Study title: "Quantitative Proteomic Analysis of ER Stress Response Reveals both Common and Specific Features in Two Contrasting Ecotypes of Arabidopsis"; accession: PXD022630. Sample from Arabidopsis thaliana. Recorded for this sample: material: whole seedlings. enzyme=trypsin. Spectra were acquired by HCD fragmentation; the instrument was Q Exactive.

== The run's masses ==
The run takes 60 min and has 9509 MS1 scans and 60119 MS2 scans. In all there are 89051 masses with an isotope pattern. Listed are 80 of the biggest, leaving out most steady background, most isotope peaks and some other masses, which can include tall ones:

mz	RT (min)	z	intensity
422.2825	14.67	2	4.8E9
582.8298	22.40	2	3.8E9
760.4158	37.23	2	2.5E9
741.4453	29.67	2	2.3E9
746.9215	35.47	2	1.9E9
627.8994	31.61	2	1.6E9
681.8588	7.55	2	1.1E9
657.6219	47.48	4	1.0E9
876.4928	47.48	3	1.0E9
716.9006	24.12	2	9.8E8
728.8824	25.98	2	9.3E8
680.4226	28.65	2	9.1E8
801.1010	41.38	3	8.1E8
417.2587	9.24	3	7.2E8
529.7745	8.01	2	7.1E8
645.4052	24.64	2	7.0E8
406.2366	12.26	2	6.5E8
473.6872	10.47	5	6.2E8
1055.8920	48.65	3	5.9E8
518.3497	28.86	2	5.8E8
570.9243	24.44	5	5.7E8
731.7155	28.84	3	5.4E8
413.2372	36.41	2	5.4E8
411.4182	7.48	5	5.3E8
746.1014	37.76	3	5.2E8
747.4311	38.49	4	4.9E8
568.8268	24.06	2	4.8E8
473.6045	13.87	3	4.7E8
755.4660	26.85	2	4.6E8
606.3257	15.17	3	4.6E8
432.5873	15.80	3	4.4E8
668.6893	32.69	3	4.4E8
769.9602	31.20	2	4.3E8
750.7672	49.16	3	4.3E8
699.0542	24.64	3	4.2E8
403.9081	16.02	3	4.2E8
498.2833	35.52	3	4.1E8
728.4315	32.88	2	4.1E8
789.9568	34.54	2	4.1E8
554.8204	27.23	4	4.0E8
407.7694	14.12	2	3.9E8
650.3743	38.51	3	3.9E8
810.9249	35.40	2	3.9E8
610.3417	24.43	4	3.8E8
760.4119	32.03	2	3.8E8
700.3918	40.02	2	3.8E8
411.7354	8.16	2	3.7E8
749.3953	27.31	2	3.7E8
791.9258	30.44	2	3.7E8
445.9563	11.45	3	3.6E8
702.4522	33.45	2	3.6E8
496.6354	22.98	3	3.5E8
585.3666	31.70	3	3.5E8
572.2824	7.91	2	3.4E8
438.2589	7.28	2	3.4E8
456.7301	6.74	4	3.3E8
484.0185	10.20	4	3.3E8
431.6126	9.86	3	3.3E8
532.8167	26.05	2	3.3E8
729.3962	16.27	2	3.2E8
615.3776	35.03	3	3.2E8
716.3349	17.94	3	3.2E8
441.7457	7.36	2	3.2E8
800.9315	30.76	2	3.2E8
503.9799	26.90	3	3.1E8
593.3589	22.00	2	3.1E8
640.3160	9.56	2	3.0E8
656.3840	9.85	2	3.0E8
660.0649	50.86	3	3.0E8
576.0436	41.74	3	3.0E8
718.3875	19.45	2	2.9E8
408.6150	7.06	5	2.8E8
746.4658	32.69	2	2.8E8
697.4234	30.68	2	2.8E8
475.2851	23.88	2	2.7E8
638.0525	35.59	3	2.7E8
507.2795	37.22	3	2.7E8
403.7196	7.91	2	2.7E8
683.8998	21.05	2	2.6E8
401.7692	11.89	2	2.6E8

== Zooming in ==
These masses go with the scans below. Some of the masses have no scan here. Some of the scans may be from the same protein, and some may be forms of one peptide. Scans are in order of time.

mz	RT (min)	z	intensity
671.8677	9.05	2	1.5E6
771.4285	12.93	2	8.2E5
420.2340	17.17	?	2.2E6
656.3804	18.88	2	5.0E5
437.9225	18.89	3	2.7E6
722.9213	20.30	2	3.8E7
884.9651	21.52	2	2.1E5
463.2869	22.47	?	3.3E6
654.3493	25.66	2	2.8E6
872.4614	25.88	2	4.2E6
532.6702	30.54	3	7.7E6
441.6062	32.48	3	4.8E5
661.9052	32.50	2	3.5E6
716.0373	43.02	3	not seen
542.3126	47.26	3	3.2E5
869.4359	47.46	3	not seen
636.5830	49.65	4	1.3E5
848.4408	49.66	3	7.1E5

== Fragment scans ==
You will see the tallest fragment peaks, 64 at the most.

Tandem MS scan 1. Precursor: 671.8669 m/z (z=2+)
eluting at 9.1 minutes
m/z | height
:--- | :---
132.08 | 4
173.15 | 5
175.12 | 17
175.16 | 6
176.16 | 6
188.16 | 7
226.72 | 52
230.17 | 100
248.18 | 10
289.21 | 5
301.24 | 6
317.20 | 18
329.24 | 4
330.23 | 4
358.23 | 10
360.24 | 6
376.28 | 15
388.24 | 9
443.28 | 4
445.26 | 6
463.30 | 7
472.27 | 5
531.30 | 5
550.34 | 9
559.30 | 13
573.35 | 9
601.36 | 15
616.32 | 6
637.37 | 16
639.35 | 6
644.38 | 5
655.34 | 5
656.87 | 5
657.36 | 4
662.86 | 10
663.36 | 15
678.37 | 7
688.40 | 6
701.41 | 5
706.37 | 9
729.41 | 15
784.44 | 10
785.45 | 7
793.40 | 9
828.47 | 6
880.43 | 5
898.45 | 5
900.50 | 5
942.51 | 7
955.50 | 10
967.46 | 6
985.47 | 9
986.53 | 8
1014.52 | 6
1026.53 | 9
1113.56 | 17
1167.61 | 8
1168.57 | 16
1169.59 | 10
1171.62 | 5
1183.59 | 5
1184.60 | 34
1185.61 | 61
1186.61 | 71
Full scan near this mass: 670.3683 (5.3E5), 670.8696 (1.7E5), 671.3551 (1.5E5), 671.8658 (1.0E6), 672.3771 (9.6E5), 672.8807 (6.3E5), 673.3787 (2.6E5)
Interpretation: [+229.1629]-SAGNFSSSK[+229.1629]
Est. probability: 99%
Annotated peaks: 230.17 intact tag | 289.21 a1 | 317.20 b1 | 360.24 a2 | 376.28 y1 | 388.24 b2 | 445.26 b3 | 463.30 y2 | 531.30 a4 | 550.34 y3 | 559.30 b4 | 637.37 y4 | 662.86 p-H2O^2+ | 663.36 p-NH3^2+ | 678.37 a5 | 706.37 b5 | 784.44 y5 | 785.45 y5 isotope | 793.40 b6 | 880.43 b7 | 955.50 y7 | 967.46 b8 | 1026.53 y8

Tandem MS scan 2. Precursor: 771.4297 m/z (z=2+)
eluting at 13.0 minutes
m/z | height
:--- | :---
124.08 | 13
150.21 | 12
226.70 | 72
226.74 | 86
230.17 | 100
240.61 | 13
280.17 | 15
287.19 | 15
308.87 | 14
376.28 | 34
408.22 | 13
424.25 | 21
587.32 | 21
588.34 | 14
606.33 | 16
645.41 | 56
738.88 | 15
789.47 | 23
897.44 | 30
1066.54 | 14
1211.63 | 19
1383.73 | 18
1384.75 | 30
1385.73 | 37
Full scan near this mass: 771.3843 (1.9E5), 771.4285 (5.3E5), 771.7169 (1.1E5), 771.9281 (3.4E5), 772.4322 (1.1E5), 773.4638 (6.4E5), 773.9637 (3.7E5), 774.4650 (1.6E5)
Interpretation: [+229.1629]-TSSTFGSPATK[+229.1629]
Est. probability: 95%
Annotated peaks: 230.17 intact tag | 376.28 y1 | 588.34 b4-H2O | 606.33 b4 | 645.41 y4 | 789.47 y6 | 897.44 b7 | 1211.63 y10

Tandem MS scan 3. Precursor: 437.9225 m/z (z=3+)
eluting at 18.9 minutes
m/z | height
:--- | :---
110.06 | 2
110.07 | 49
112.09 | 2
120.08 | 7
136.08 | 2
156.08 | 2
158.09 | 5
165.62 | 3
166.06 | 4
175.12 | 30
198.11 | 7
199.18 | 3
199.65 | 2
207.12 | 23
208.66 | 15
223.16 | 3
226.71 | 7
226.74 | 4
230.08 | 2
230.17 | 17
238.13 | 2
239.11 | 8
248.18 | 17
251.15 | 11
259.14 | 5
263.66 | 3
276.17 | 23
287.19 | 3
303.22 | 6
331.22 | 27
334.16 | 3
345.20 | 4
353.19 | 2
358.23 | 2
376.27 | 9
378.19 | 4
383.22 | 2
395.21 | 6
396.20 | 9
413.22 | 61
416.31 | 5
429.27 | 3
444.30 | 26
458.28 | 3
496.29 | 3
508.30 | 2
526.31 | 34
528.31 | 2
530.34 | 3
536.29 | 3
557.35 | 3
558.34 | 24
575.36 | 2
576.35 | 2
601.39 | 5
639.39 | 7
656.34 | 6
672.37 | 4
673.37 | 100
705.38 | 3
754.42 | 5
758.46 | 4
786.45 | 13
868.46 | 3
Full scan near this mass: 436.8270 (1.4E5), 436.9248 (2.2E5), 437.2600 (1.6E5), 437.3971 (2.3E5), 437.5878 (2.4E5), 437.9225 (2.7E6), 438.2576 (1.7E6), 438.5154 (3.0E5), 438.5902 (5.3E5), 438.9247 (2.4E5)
Interpretation: [+229.1629]-TINDLIHTR
Est. probability: 99%
Annotated peaks: 110.07 imm. H | 112.09 imm. R-NH3 | 158.09 y1-NH3 | 175.12 y1 | 198.11 y3-H2O^2+ | 207.12 y3^2+ | 223.16 IH-CO internal | 230.08 ND internal | 230.17 intact tag | 239.11 HT internal | 251.15 IH internal | 259.14 y2-NH3 | 263.66 y4^2+ | 276.17 y2 | 303.22 a1 | 331.22 b1 | 395.21 y3-H2O | 396.20 y3-NH3 | 413.22 y3 | 416.31 a2 | 444.30 b2 | 508.30 y4-H2O | 526.31 y4 | 530.34 a3 | 558.34 b3 | 639.39 y5 | 656.34 b4-NH3 | 673.37 b4 | 754.42 y6 | 758.46 a5 | 786.45 b5 | 868.46 y7

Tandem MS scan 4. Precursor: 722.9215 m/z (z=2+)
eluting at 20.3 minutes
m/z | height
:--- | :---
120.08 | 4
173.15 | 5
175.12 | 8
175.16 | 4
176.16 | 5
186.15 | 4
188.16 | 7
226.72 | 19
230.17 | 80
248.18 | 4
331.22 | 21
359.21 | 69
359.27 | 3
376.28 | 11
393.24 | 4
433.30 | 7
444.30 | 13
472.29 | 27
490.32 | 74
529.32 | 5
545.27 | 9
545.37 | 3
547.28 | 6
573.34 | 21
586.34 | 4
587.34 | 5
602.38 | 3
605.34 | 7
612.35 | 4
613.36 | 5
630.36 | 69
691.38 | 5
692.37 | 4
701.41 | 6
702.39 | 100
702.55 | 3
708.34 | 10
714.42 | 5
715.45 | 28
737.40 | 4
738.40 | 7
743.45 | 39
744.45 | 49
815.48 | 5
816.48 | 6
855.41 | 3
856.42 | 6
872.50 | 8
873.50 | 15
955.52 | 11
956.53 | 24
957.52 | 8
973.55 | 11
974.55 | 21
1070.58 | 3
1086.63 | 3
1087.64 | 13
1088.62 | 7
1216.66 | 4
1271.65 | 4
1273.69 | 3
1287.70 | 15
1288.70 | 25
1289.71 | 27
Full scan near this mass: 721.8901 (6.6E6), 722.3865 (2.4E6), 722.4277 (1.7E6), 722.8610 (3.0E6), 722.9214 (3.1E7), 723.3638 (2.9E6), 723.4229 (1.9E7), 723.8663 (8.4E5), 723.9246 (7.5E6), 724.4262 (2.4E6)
Interpretation: [+229.1629]-EITGIPDGGK[+229.1629]
Est. probability: 99%
Annotated peaks: 230.17 intact tag | 331.22 a1 | 359.21 b1 | 376.28 y1 | 433.30 y2 | 444.30 a2 | 472.29 b2 | 490.32 y3 | 573.34 b3 | 602.38 a4 | 605.34 y4 | 612.35 b4-H2O | 630.36 b4 | 702.39 y5 | 715.45 a5 | 743.45 b5 | 815.48 y6 | 872.50 y7 | 955.52 b7 | 973.55 y8 | 1086.63 y9

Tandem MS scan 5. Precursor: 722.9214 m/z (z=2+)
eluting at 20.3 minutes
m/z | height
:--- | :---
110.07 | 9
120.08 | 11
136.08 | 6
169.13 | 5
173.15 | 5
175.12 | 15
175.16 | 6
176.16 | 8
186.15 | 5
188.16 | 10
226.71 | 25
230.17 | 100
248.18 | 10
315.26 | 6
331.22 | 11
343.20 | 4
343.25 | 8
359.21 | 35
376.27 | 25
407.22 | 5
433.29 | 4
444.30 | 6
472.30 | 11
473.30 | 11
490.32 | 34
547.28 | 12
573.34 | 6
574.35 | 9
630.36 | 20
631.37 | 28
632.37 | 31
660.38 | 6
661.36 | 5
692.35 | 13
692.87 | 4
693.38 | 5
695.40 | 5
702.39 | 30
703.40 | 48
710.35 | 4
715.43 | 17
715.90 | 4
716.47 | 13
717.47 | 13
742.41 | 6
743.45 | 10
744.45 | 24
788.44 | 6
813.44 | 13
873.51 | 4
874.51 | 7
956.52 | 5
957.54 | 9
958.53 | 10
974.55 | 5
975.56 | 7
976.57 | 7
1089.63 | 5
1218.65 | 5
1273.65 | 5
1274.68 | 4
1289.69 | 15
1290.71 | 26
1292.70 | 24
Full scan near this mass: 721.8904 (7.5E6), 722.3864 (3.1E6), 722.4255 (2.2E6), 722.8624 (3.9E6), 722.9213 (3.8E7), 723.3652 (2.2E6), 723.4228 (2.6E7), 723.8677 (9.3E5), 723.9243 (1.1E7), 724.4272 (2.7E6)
The same precursor as scan 4 and at about the same time. Shared peaks include scan 4's b2, b3, b4, b5, y1, y2, y3 and y5.
Interpretation: [+229.1629]-EITGIPDGGK[+229.1629]
Est. probability: 99%
Annotated peaks: 230.17 intact tag | 331.22 a1 | 359.21 b1 | 376.27 y1 | 433.29 y2 | 444.30 a2 | 472.30 b2 | 473.30 y3-NH3 | 490.32 y3 | 573.34 b3 | 630.36 b4 | 702.39 y5 | 743.45 b5 | 956.52 y8-NH3

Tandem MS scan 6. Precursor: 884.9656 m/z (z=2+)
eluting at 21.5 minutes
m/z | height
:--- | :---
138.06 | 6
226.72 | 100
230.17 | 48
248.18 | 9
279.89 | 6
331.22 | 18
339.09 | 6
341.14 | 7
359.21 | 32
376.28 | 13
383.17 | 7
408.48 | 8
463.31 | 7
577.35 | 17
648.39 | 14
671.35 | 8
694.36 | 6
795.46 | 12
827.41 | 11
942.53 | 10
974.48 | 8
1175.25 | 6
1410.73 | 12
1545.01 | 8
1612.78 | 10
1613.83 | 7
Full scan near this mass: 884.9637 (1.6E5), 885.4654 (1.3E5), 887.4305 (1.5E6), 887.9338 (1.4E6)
Interpretation: [+229.1629]-EPENQFFANSK[+229.1629]
Est. probability: 99%
Annotated peaks: 230.17 intact tag | 331.22 a1 | 359.21 b1 | 376.28 y1 | 463.31 y2 | 577.35 y3 | 648.39 y4 | 795.46 y5 | 827.41 b5 | 942.53 y6 | 974.48 b6 | 1410.73 y10

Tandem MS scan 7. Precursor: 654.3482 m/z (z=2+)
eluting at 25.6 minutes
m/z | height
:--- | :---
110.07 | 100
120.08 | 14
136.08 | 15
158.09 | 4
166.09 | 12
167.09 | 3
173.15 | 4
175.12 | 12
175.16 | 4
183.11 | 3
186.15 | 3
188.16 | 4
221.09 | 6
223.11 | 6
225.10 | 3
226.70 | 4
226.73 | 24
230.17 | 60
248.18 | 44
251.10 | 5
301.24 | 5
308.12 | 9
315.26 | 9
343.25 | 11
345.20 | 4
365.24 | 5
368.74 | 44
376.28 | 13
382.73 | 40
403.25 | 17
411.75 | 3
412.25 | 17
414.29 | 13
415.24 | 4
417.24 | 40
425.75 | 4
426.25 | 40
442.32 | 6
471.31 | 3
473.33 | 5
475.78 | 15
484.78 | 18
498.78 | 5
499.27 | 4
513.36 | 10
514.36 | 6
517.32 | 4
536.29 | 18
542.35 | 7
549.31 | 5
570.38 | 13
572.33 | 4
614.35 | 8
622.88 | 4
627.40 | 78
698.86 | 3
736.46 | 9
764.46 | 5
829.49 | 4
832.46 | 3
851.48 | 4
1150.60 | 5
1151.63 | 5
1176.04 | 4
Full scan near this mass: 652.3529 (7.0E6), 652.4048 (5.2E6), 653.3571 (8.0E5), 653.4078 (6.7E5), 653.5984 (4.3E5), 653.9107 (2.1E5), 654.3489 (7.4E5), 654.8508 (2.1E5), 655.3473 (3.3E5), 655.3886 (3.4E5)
Interpretation: [+229.1629]-IAVGGHSYGAF
Est. probability: 99%
Annotated peaks: 110.07 imm. H | 120.08 imm. F | 136.08 imm. Y | 166.09 y1 | 167.09 y1 isotope | 221.09 YG internal | 223.11 SY-CO internal | 225.10 HS internal | 230.17 intact tag | 251.10 SY internal | 308.12 SYG internal | 315.26 a1 | 343.25 b1 | 382.73 b6^2+ | 414.29 b2 | 417.24 b7-H2O^2+ | 426.25 b7^2+ | 498.78 b8-H2O^2+ | 499.27 b8-H2O^2+ isotope | 513.36 b3 | 514.36 b3 isotope | 536.29 b9^2+ | 570.38 b4 | 627.40 b5 | 736.46 a6 | 764.46 b6 | 851.48 b7

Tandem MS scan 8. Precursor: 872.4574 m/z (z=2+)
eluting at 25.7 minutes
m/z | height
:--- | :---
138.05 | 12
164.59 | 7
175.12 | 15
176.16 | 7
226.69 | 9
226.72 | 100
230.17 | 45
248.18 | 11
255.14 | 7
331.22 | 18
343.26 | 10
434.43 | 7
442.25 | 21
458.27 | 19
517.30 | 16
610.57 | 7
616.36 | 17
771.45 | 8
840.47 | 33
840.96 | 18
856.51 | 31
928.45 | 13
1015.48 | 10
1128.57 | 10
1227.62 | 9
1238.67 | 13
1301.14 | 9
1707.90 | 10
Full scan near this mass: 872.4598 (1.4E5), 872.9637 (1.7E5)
Interpretation: [+229.1629]-TWVISPGSNDVSPR
Est. probability: 99%
Annotated peaks: 175.12 y1 | 230.17 intact tag | 255.14 y2-NH3 | 331.22 b1 | 458.27 y4 | 517.30 b2 | 616.36 b3 | 928.45 y9 | 1015.48 y10 | 1128.57 y11 | 1227.62 y12

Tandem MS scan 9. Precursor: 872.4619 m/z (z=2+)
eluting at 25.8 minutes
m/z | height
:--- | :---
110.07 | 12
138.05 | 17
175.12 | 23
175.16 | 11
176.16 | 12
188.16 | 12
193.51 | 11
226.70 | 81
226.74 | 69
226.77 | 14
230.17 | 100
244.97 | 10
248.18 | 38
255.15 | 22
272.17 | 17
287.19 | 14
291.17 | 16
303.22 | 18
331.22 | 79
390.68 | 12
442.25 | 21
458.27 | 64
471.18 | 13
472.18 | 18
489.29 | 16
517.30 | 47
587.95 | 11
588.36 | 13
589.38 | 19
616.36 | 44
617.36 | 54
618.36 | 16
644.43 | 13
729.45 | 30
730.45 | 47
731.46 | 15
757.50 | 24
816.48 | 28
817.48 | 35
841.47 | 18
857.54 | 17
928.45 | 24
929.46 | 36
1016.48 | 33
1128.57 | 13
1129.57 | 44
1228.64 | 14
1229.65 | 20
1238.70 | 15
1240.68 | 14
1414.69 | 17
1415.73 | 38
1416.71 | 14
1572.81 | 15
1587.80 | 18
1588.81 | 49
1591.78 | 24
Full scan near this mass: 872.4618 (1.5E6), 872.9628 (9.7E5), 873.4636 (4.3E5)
The same precursor as scan 8 and at about the same time. The peaks in common include scan 8's b1, b2, b3, y1, y4, y9 and y11.
Interpretation: [+229.1629]-TWVISPGSNDVSPR
Est. probability: 99%
Annotated peaks: 175.12 y1 | 230.17 intact tag | 255.15 y2-NH3 | 272.17 y2 | 303.22 a1 | 331.22 b1 | 458.27 y4 | 471.18 PGSND internal | 489.29 a2 | 517.30 b2 | 588.36 a3 | 616.36 b3 | 729.45 b4 | 816.48 b5 | 928.45 y9 | 1128.57 y11

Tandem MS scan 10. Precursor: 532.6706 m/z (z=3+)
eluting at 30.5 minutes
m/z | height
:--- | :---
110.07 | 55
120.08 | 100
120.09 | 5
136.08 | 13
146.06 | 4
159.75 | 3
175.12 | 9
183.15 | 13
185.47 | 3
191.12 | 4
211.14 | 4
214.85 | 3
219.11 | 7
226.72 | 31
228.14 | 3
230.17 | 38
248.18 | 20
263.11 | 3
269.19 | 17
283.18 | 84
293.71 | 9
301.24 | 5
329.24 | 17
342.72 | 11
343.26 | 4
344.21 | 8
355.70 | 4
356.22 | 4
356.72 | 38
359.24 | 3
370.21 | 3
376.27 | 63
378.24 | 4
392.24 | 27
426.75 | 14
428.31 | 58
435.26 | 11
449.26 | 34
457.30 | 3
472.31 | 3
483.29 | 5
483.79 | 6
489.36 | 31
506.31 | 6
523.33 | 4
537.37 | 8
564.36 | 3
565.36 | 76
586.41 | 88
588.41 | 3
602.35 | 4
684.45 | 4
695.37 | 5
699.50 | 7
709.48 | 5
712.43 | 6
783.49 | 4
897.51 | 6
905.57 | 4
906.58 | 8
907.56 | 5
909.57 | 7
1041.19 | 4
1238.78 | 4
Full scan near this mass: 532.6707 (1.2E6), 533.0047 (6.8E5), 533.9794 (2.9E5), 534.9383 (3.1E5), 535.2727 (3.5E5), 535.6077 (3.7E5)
Interpretation: [+229.1629]-VVHFANLPIK[+229.1629]
Est. probability: 99%
Annotated peaks: 110.07 imm. H | 120.08 imm. F | 183.15 LP-CO internal | 191.12 FA-CO internal | 211.14 LP internal | 219.11 FA internal | 228.14 NL internal | 230.17 intact tag | 283.18 b3^2+ | 293.71 y3^2+ | 301.24 a1 | 329.24 b1 | 356.72 b4^2+ | 359.24 y1-NH3 | 376.27 y1 | 392.24 b5^2+ | 428.31 b2 | 449.26 b6^2+ | 489.36 y2 | 537.37 a3 | 565.36 b3 | 586.41 y3 | 602.35 b9-NH3^2+ | 684.45 a4 | 699.50 y4 | 712.43 b4 | 897.51 b6

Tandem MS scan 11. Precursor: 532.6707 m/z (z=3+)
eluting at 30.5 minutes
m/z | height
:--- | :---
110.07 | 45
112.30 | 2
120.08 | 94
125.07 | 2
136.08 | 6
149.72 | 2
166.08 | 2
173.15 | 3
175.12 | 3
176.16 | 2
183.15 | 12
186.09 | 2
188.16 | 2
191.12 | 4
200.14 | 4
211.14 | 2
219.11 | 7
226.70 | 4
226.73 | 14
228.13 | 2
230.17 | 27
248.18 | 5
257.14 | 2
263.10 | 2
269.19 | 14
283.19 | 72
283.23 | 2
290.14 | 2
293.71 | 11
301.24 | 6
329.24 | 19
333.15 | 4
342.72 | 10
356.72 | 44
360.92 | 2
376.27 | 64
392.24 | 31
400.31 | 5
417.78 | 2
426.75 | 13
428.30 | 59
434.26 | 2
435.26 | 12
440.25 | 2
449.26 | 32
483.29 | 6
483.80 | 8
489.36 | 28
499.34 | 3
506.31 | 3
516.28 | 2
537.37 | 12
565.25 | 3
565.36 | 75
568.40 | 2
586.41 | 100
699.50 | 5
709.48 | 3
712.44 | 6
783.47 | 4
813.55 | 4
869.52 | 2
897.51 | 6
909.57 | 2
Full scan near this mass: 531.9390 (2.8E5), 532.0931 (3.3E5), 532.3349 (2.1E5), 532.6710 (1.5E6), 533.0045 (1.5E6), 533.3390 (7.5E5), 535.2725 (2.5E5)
The same precursor as scan 10 and at about the same time. Recurring here: scan 10's b5^2+, b6, b6^2+, y1, y2, y3, y3^2+ and y4.
Interpretation: [+229.1629]-VVHFANLPIK[+229.1629]
Est. probability: 99%
Annotated peaks: 110.07 imm. H | 120.08 imm. F | 183.15 LP-CO internal | 186.09 AN internal | 191.12 FA-CO internal | 200.14 NL-CO internal | 211.14 LP internal | 219.11 FA internal | 228.13 NL internal | 230.17 intact tag | 283.19 b3^2+ | 293.71 y3^2+ | 301.24 a1 | 329.24 b1 | 333.15 FAN internal | 356.72 b4^2+ | 376.27 y1 | 392.24 b5^2+ | 400.31 a2 | 428.30 b2 | 440.25 b6-H2O^2+ | 449.26 b6^2+ | 489.36 y2 | 537.37 a3 | 565.36 b3 | 568.40 y3-H2O | 586.41 y3 | 699.50 y4 | 712.44 b4 | 783.47 b5 | 869.52 a6 | 897.51 b6

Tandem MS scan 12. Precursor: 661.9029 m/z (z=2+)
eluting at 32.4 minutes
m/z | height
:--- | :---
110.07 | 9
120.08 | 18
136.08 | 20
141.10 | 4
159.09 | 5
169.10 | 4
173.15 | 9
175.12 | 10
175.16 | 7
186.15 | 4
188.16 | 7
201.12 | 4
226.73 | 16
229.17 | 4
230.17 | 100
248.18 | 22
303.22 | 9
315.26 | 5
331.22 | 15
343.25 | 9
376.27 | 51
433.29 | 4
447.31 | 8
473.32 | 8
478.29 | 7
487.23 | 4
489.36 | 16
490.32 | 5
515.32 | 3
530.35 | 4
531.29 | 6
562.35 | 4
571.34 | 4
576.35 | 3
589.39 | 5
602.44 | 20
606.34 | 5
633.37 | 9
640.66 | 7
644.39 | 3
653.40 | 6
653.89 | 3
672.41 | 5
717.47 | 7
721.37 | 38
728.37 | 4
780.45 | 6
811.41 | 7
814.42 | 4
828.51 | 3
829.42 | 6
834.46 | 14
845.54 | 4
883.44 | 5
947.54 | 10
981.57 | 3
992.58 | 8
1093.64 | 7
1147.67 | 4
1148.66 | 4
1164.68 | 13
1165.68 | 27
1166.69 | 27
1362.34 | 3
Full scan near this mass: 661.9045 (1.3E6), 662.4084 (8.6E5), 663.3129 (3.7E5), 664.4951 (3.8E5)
Interpretation: [+229.1629]-TFQDLLK[+229.1629]
Est. probability: 99%
Annotated peaks: 120.08 imm. F | 230.17 intact tag | 303.22 a1 | 331.22 b1 | 376.27 y1 | 478.29 b2 | 489.36 y2 | 602.44 y3 | 606.34 b3 | 717.47 y4 | 721.37 b4 | 834.46 b5 | 845.54 y5 | 947.54 b6

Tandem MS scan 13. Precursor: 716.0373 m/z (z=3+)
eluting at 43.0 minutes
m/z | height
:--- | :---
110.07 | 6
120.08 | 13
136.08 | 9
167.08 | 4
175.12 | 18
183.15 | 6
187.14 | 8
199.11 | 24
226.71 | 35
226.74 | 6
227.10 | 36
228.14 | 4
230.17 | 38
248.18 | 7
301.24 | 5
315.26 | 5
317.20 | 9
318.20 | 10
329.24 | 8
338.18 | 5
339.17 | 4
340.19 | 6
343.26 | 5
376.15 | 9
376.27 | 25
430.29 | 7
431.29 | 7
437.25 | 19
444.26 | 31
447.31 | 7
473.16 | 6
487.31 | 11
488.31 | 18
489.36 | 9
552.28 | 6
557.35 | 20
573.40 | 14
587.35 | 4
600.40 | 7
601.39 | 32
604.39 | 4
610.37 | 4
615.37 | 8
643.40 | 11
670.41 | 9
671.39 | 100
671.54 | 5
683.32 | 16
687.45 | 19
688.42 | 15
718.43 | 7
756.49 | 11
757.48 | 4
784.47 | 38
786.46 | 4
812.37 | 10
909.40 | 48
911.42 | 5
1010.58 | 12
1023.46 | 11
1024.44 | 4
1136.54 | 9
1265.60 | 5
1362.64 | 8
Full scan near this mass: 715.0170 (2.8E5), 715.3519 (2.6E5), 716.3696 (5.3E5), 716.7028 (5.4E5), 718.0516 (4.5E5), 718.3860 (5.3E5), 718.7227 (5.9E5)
Interpretation: [+229.1629]-VDINIPELNPEMDVYR
Est. probability: 99%
Annotated peaks: 136.08 imm. Y | 175.12 y1 | 199.11 PE-CO internal | 227.10 PE internal | 228.14 IN internal | 230.17 intact tag | 301.24 a1 | 329.24 b1 | 338.18 y2 | 340.19 IPE internal | 437.25 y3 | 444.26 b2 | 473.16 PEMD internal | 552.28 y4 | 557.35 b3 | 643.40 a4 | 671.39 b4 | 683.32 y5 | 756.49 a5 | 757.48 a5 isotope | 784.47 b5 | 812.37 y6 | 909.40 y7 | 1010.58 b7 | 1023.46 y8 | 1136.54 y9 | 1265.60 y10 | 1362.64 y11

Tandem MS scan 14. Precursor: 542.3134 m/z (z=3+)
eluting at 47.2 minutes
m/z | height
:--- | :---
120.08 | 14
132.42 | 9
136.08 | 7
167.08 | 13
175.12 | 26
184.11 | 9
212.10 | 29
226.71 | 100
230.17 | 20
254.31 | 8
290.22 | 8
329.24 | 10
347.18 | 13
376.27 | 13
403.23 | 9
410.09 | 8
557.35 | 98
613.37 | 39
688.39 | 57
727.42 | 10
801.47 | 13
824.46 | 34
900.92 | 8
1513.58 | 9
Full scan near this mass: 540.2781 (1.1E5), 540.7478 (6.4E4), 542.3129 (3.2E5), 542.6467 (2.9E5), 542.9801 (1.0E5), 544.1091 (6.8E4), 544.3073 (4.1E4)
Interpretation: [+229.1629]-VIDMIPNPLLDR
Est. probability: 99%
Annotated peaks: 175.12 y1 | 184.11 PN-CO internal | 212.10 PN internal | 230.17 intact tag | 329.24 b1 | 403.23 y3 | 557.35 b3 | 613.37 y5 | 688.39 b4 | 727.42 y6 | 801.47 b5 | 824.46 y7

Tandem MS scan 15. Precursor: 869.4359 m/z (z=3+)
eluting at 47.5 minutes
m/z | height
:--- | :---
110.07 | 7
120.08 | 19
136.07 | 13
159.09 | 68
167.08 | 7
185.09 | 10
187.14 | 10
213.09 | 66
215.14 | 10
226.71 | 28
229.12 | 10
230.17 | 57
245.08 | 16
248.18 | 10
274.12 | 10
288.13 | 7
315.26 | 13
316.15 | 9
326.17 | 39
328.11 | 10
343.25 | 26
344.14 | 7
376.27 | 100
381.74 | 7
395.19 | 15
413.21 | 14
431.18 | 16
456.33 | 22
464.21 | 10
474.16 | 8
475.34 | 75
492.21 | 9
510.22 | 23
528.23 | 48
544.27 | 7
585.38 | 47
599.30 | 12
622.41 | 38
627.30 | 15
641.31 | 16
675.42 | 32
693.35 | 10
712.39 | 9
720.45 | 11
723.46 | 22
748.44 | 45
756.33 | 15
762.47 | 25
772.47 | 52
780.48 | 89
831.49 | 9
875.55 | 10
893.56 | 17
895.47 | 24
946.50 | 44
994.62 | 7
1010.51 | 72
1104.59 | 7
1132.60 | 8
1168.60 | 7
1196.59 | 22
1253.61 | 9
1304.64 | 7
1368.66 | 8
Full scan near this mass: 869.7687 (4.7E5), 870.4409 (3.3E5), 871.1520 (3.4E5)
Interpretation: [+229.1629]-ILEYM[+15.9949]DWGDDETLGTFVK[+229.1629]
Est. probability: 99%
Annotated peaks: 120.08 imm. F | 136.07 imm. Y | 159.09 imm. W | 187.14 TL-CO internal | 215.14 TL internal | 230.17 intact tag | 245.08 DE internal | 315.26 a1 | 343.25 b1 | 376.27 y1 | 381.74 y5-H2O^2+ | 456.33 b2 | 474.16 DWGD internal | 475.34 y2 | 585.38 b3 | 622.41 y3 | 720.45 a4 | 723.46 y4 | 748.44 b4 | 762.47 y5-H2O | 780.48 y5 | 831.49 b5-CH4SO | 875.55 y6-H2O | 893.56 y6 | 895.47 b5 | 946.50 b6-CH4SO | 994.62 y7 | 1010.51 b6 | 1168.60 a7 | 1196.59 b7 | 1253.61 b8 | 1304.64 b9-CH4SO

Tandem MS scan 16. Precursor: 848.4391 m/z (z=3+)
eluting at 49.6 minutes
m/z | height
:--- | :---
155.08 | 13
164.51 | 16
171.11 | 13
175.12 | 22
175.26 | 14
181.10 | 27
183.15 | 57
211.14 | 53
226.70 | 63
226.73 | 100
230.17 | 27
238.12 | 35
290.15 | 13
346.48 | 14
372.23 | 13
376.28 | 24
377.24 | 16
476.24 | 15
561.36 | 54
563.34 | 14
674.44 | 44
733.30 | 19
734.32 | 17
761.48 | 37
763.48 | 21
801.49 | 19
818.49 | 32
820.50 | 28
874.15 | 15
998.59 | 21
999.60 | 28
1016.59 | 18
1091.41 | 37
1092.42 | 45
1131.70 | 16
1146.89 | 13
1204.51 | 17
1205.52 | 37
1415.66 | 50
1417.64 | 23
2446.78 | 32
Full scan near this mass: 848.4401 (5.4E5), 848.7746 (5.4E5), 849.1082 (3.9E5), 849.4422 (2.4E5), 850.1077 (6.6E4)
Interpretation: [+229.1629]-FAILSGPTIPIIGEGDEEANDR
Est. probability: 99%
Annotated peaks: 175.12 y1 | 230.17 intact tag | 238.12 y4^2+ | 290.15 y2 | 377.24 b1 | 561.36 b3 | 674.44 b4 | 733.30 y6 | 734.32 y6 isotope | 761.48 b5 | 818.49 b6 | 998.59 b8-H2O | 1016.59 b8 | 1091.41 y10 | 1092.42 y10 isotope | 1204.51 y11

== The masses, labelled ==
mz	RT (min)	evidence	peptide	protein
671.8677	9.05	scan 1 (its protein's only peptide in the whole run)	[+229.1629]-SAGNFSSSK[+229.1629]	KAKU4 (rests on one peptide)
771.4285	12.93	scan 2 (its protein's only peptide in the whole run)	[+229.1629]-TSSTFGSPATK[+229.1629]	JAL17 (rests on one peptide)
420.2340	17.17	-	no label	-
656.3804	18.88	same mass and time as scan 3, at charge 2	[+229.1629]-TINDLIHTR	SYCO
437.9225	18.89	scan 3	[+229.1629]-TINDLIHTR	SYCO
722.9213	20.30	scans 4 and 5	[+229.1629]-EITGIPDGGK[+229.1629]	GEP
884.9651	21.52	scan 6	[+229.1629]-EPENQFFANSK[+229.1629]	LON1
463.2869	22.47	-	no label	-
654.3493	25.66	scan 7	[+229.1629]-IAVGGHSYGAF	GEP
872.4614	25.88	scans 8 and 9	[+229.1629]-TWVISPGSNDVSPR	GEP
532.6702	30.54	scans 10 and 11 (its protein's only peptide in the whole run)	[+229.1629]-VVHFANLPIK[+229.1629]	hypothetical protein (A0A7G2FB81) (rests on one peptide)
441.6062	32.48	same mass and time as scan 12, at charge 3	[+229.1629]-TFQDLLK[+229.1629]	GEP
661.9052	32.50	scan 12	[+229.1629]-TFQDLLK[+229.1629]	GEP
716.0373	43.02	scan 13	[+229.1629]-VDINIPELNPEMDVYR	At5g35170
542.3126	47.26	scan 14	[+229.1629]-VIDMIPNPLLDR	LON1
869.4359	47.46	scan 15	[+229.1629]-ILEYM[+15.9949]DWGDDETLGTFVK[+229.1629]	At5g35170
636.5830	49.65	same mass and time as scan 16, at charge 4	[+229.1629]-FAILSGPTIPIIGEGDEEANDR	GEP
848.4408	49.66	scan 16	[+229.1629]-FAILSGPTIPIIGEGDEEANDR	GEP

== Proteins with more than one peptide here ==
- Scans 4, 5, 7, 8, 9, 12 and 16: 5 peptides of Probable glutamyl endopeptidase, chloroplastic (GEP, Q8VZF3). These scans cover residues 196-205, 308-314, 496-509, 726-747 and 774-784 of its 960 residues.
- Scans 6 and 14: 2 peptides of Lon protease homolog 1, mitochondrial (LON1, P93655). These scans cover residues 582-593 and 815-825 of its 940 residues.
- Scans 13 and 15: 2 peptides of Adenylate kinase 5, chloroplastic (At5g35170, Q8VYL1). These scans cover residues 344-359 and 407-424 of its 588 residues.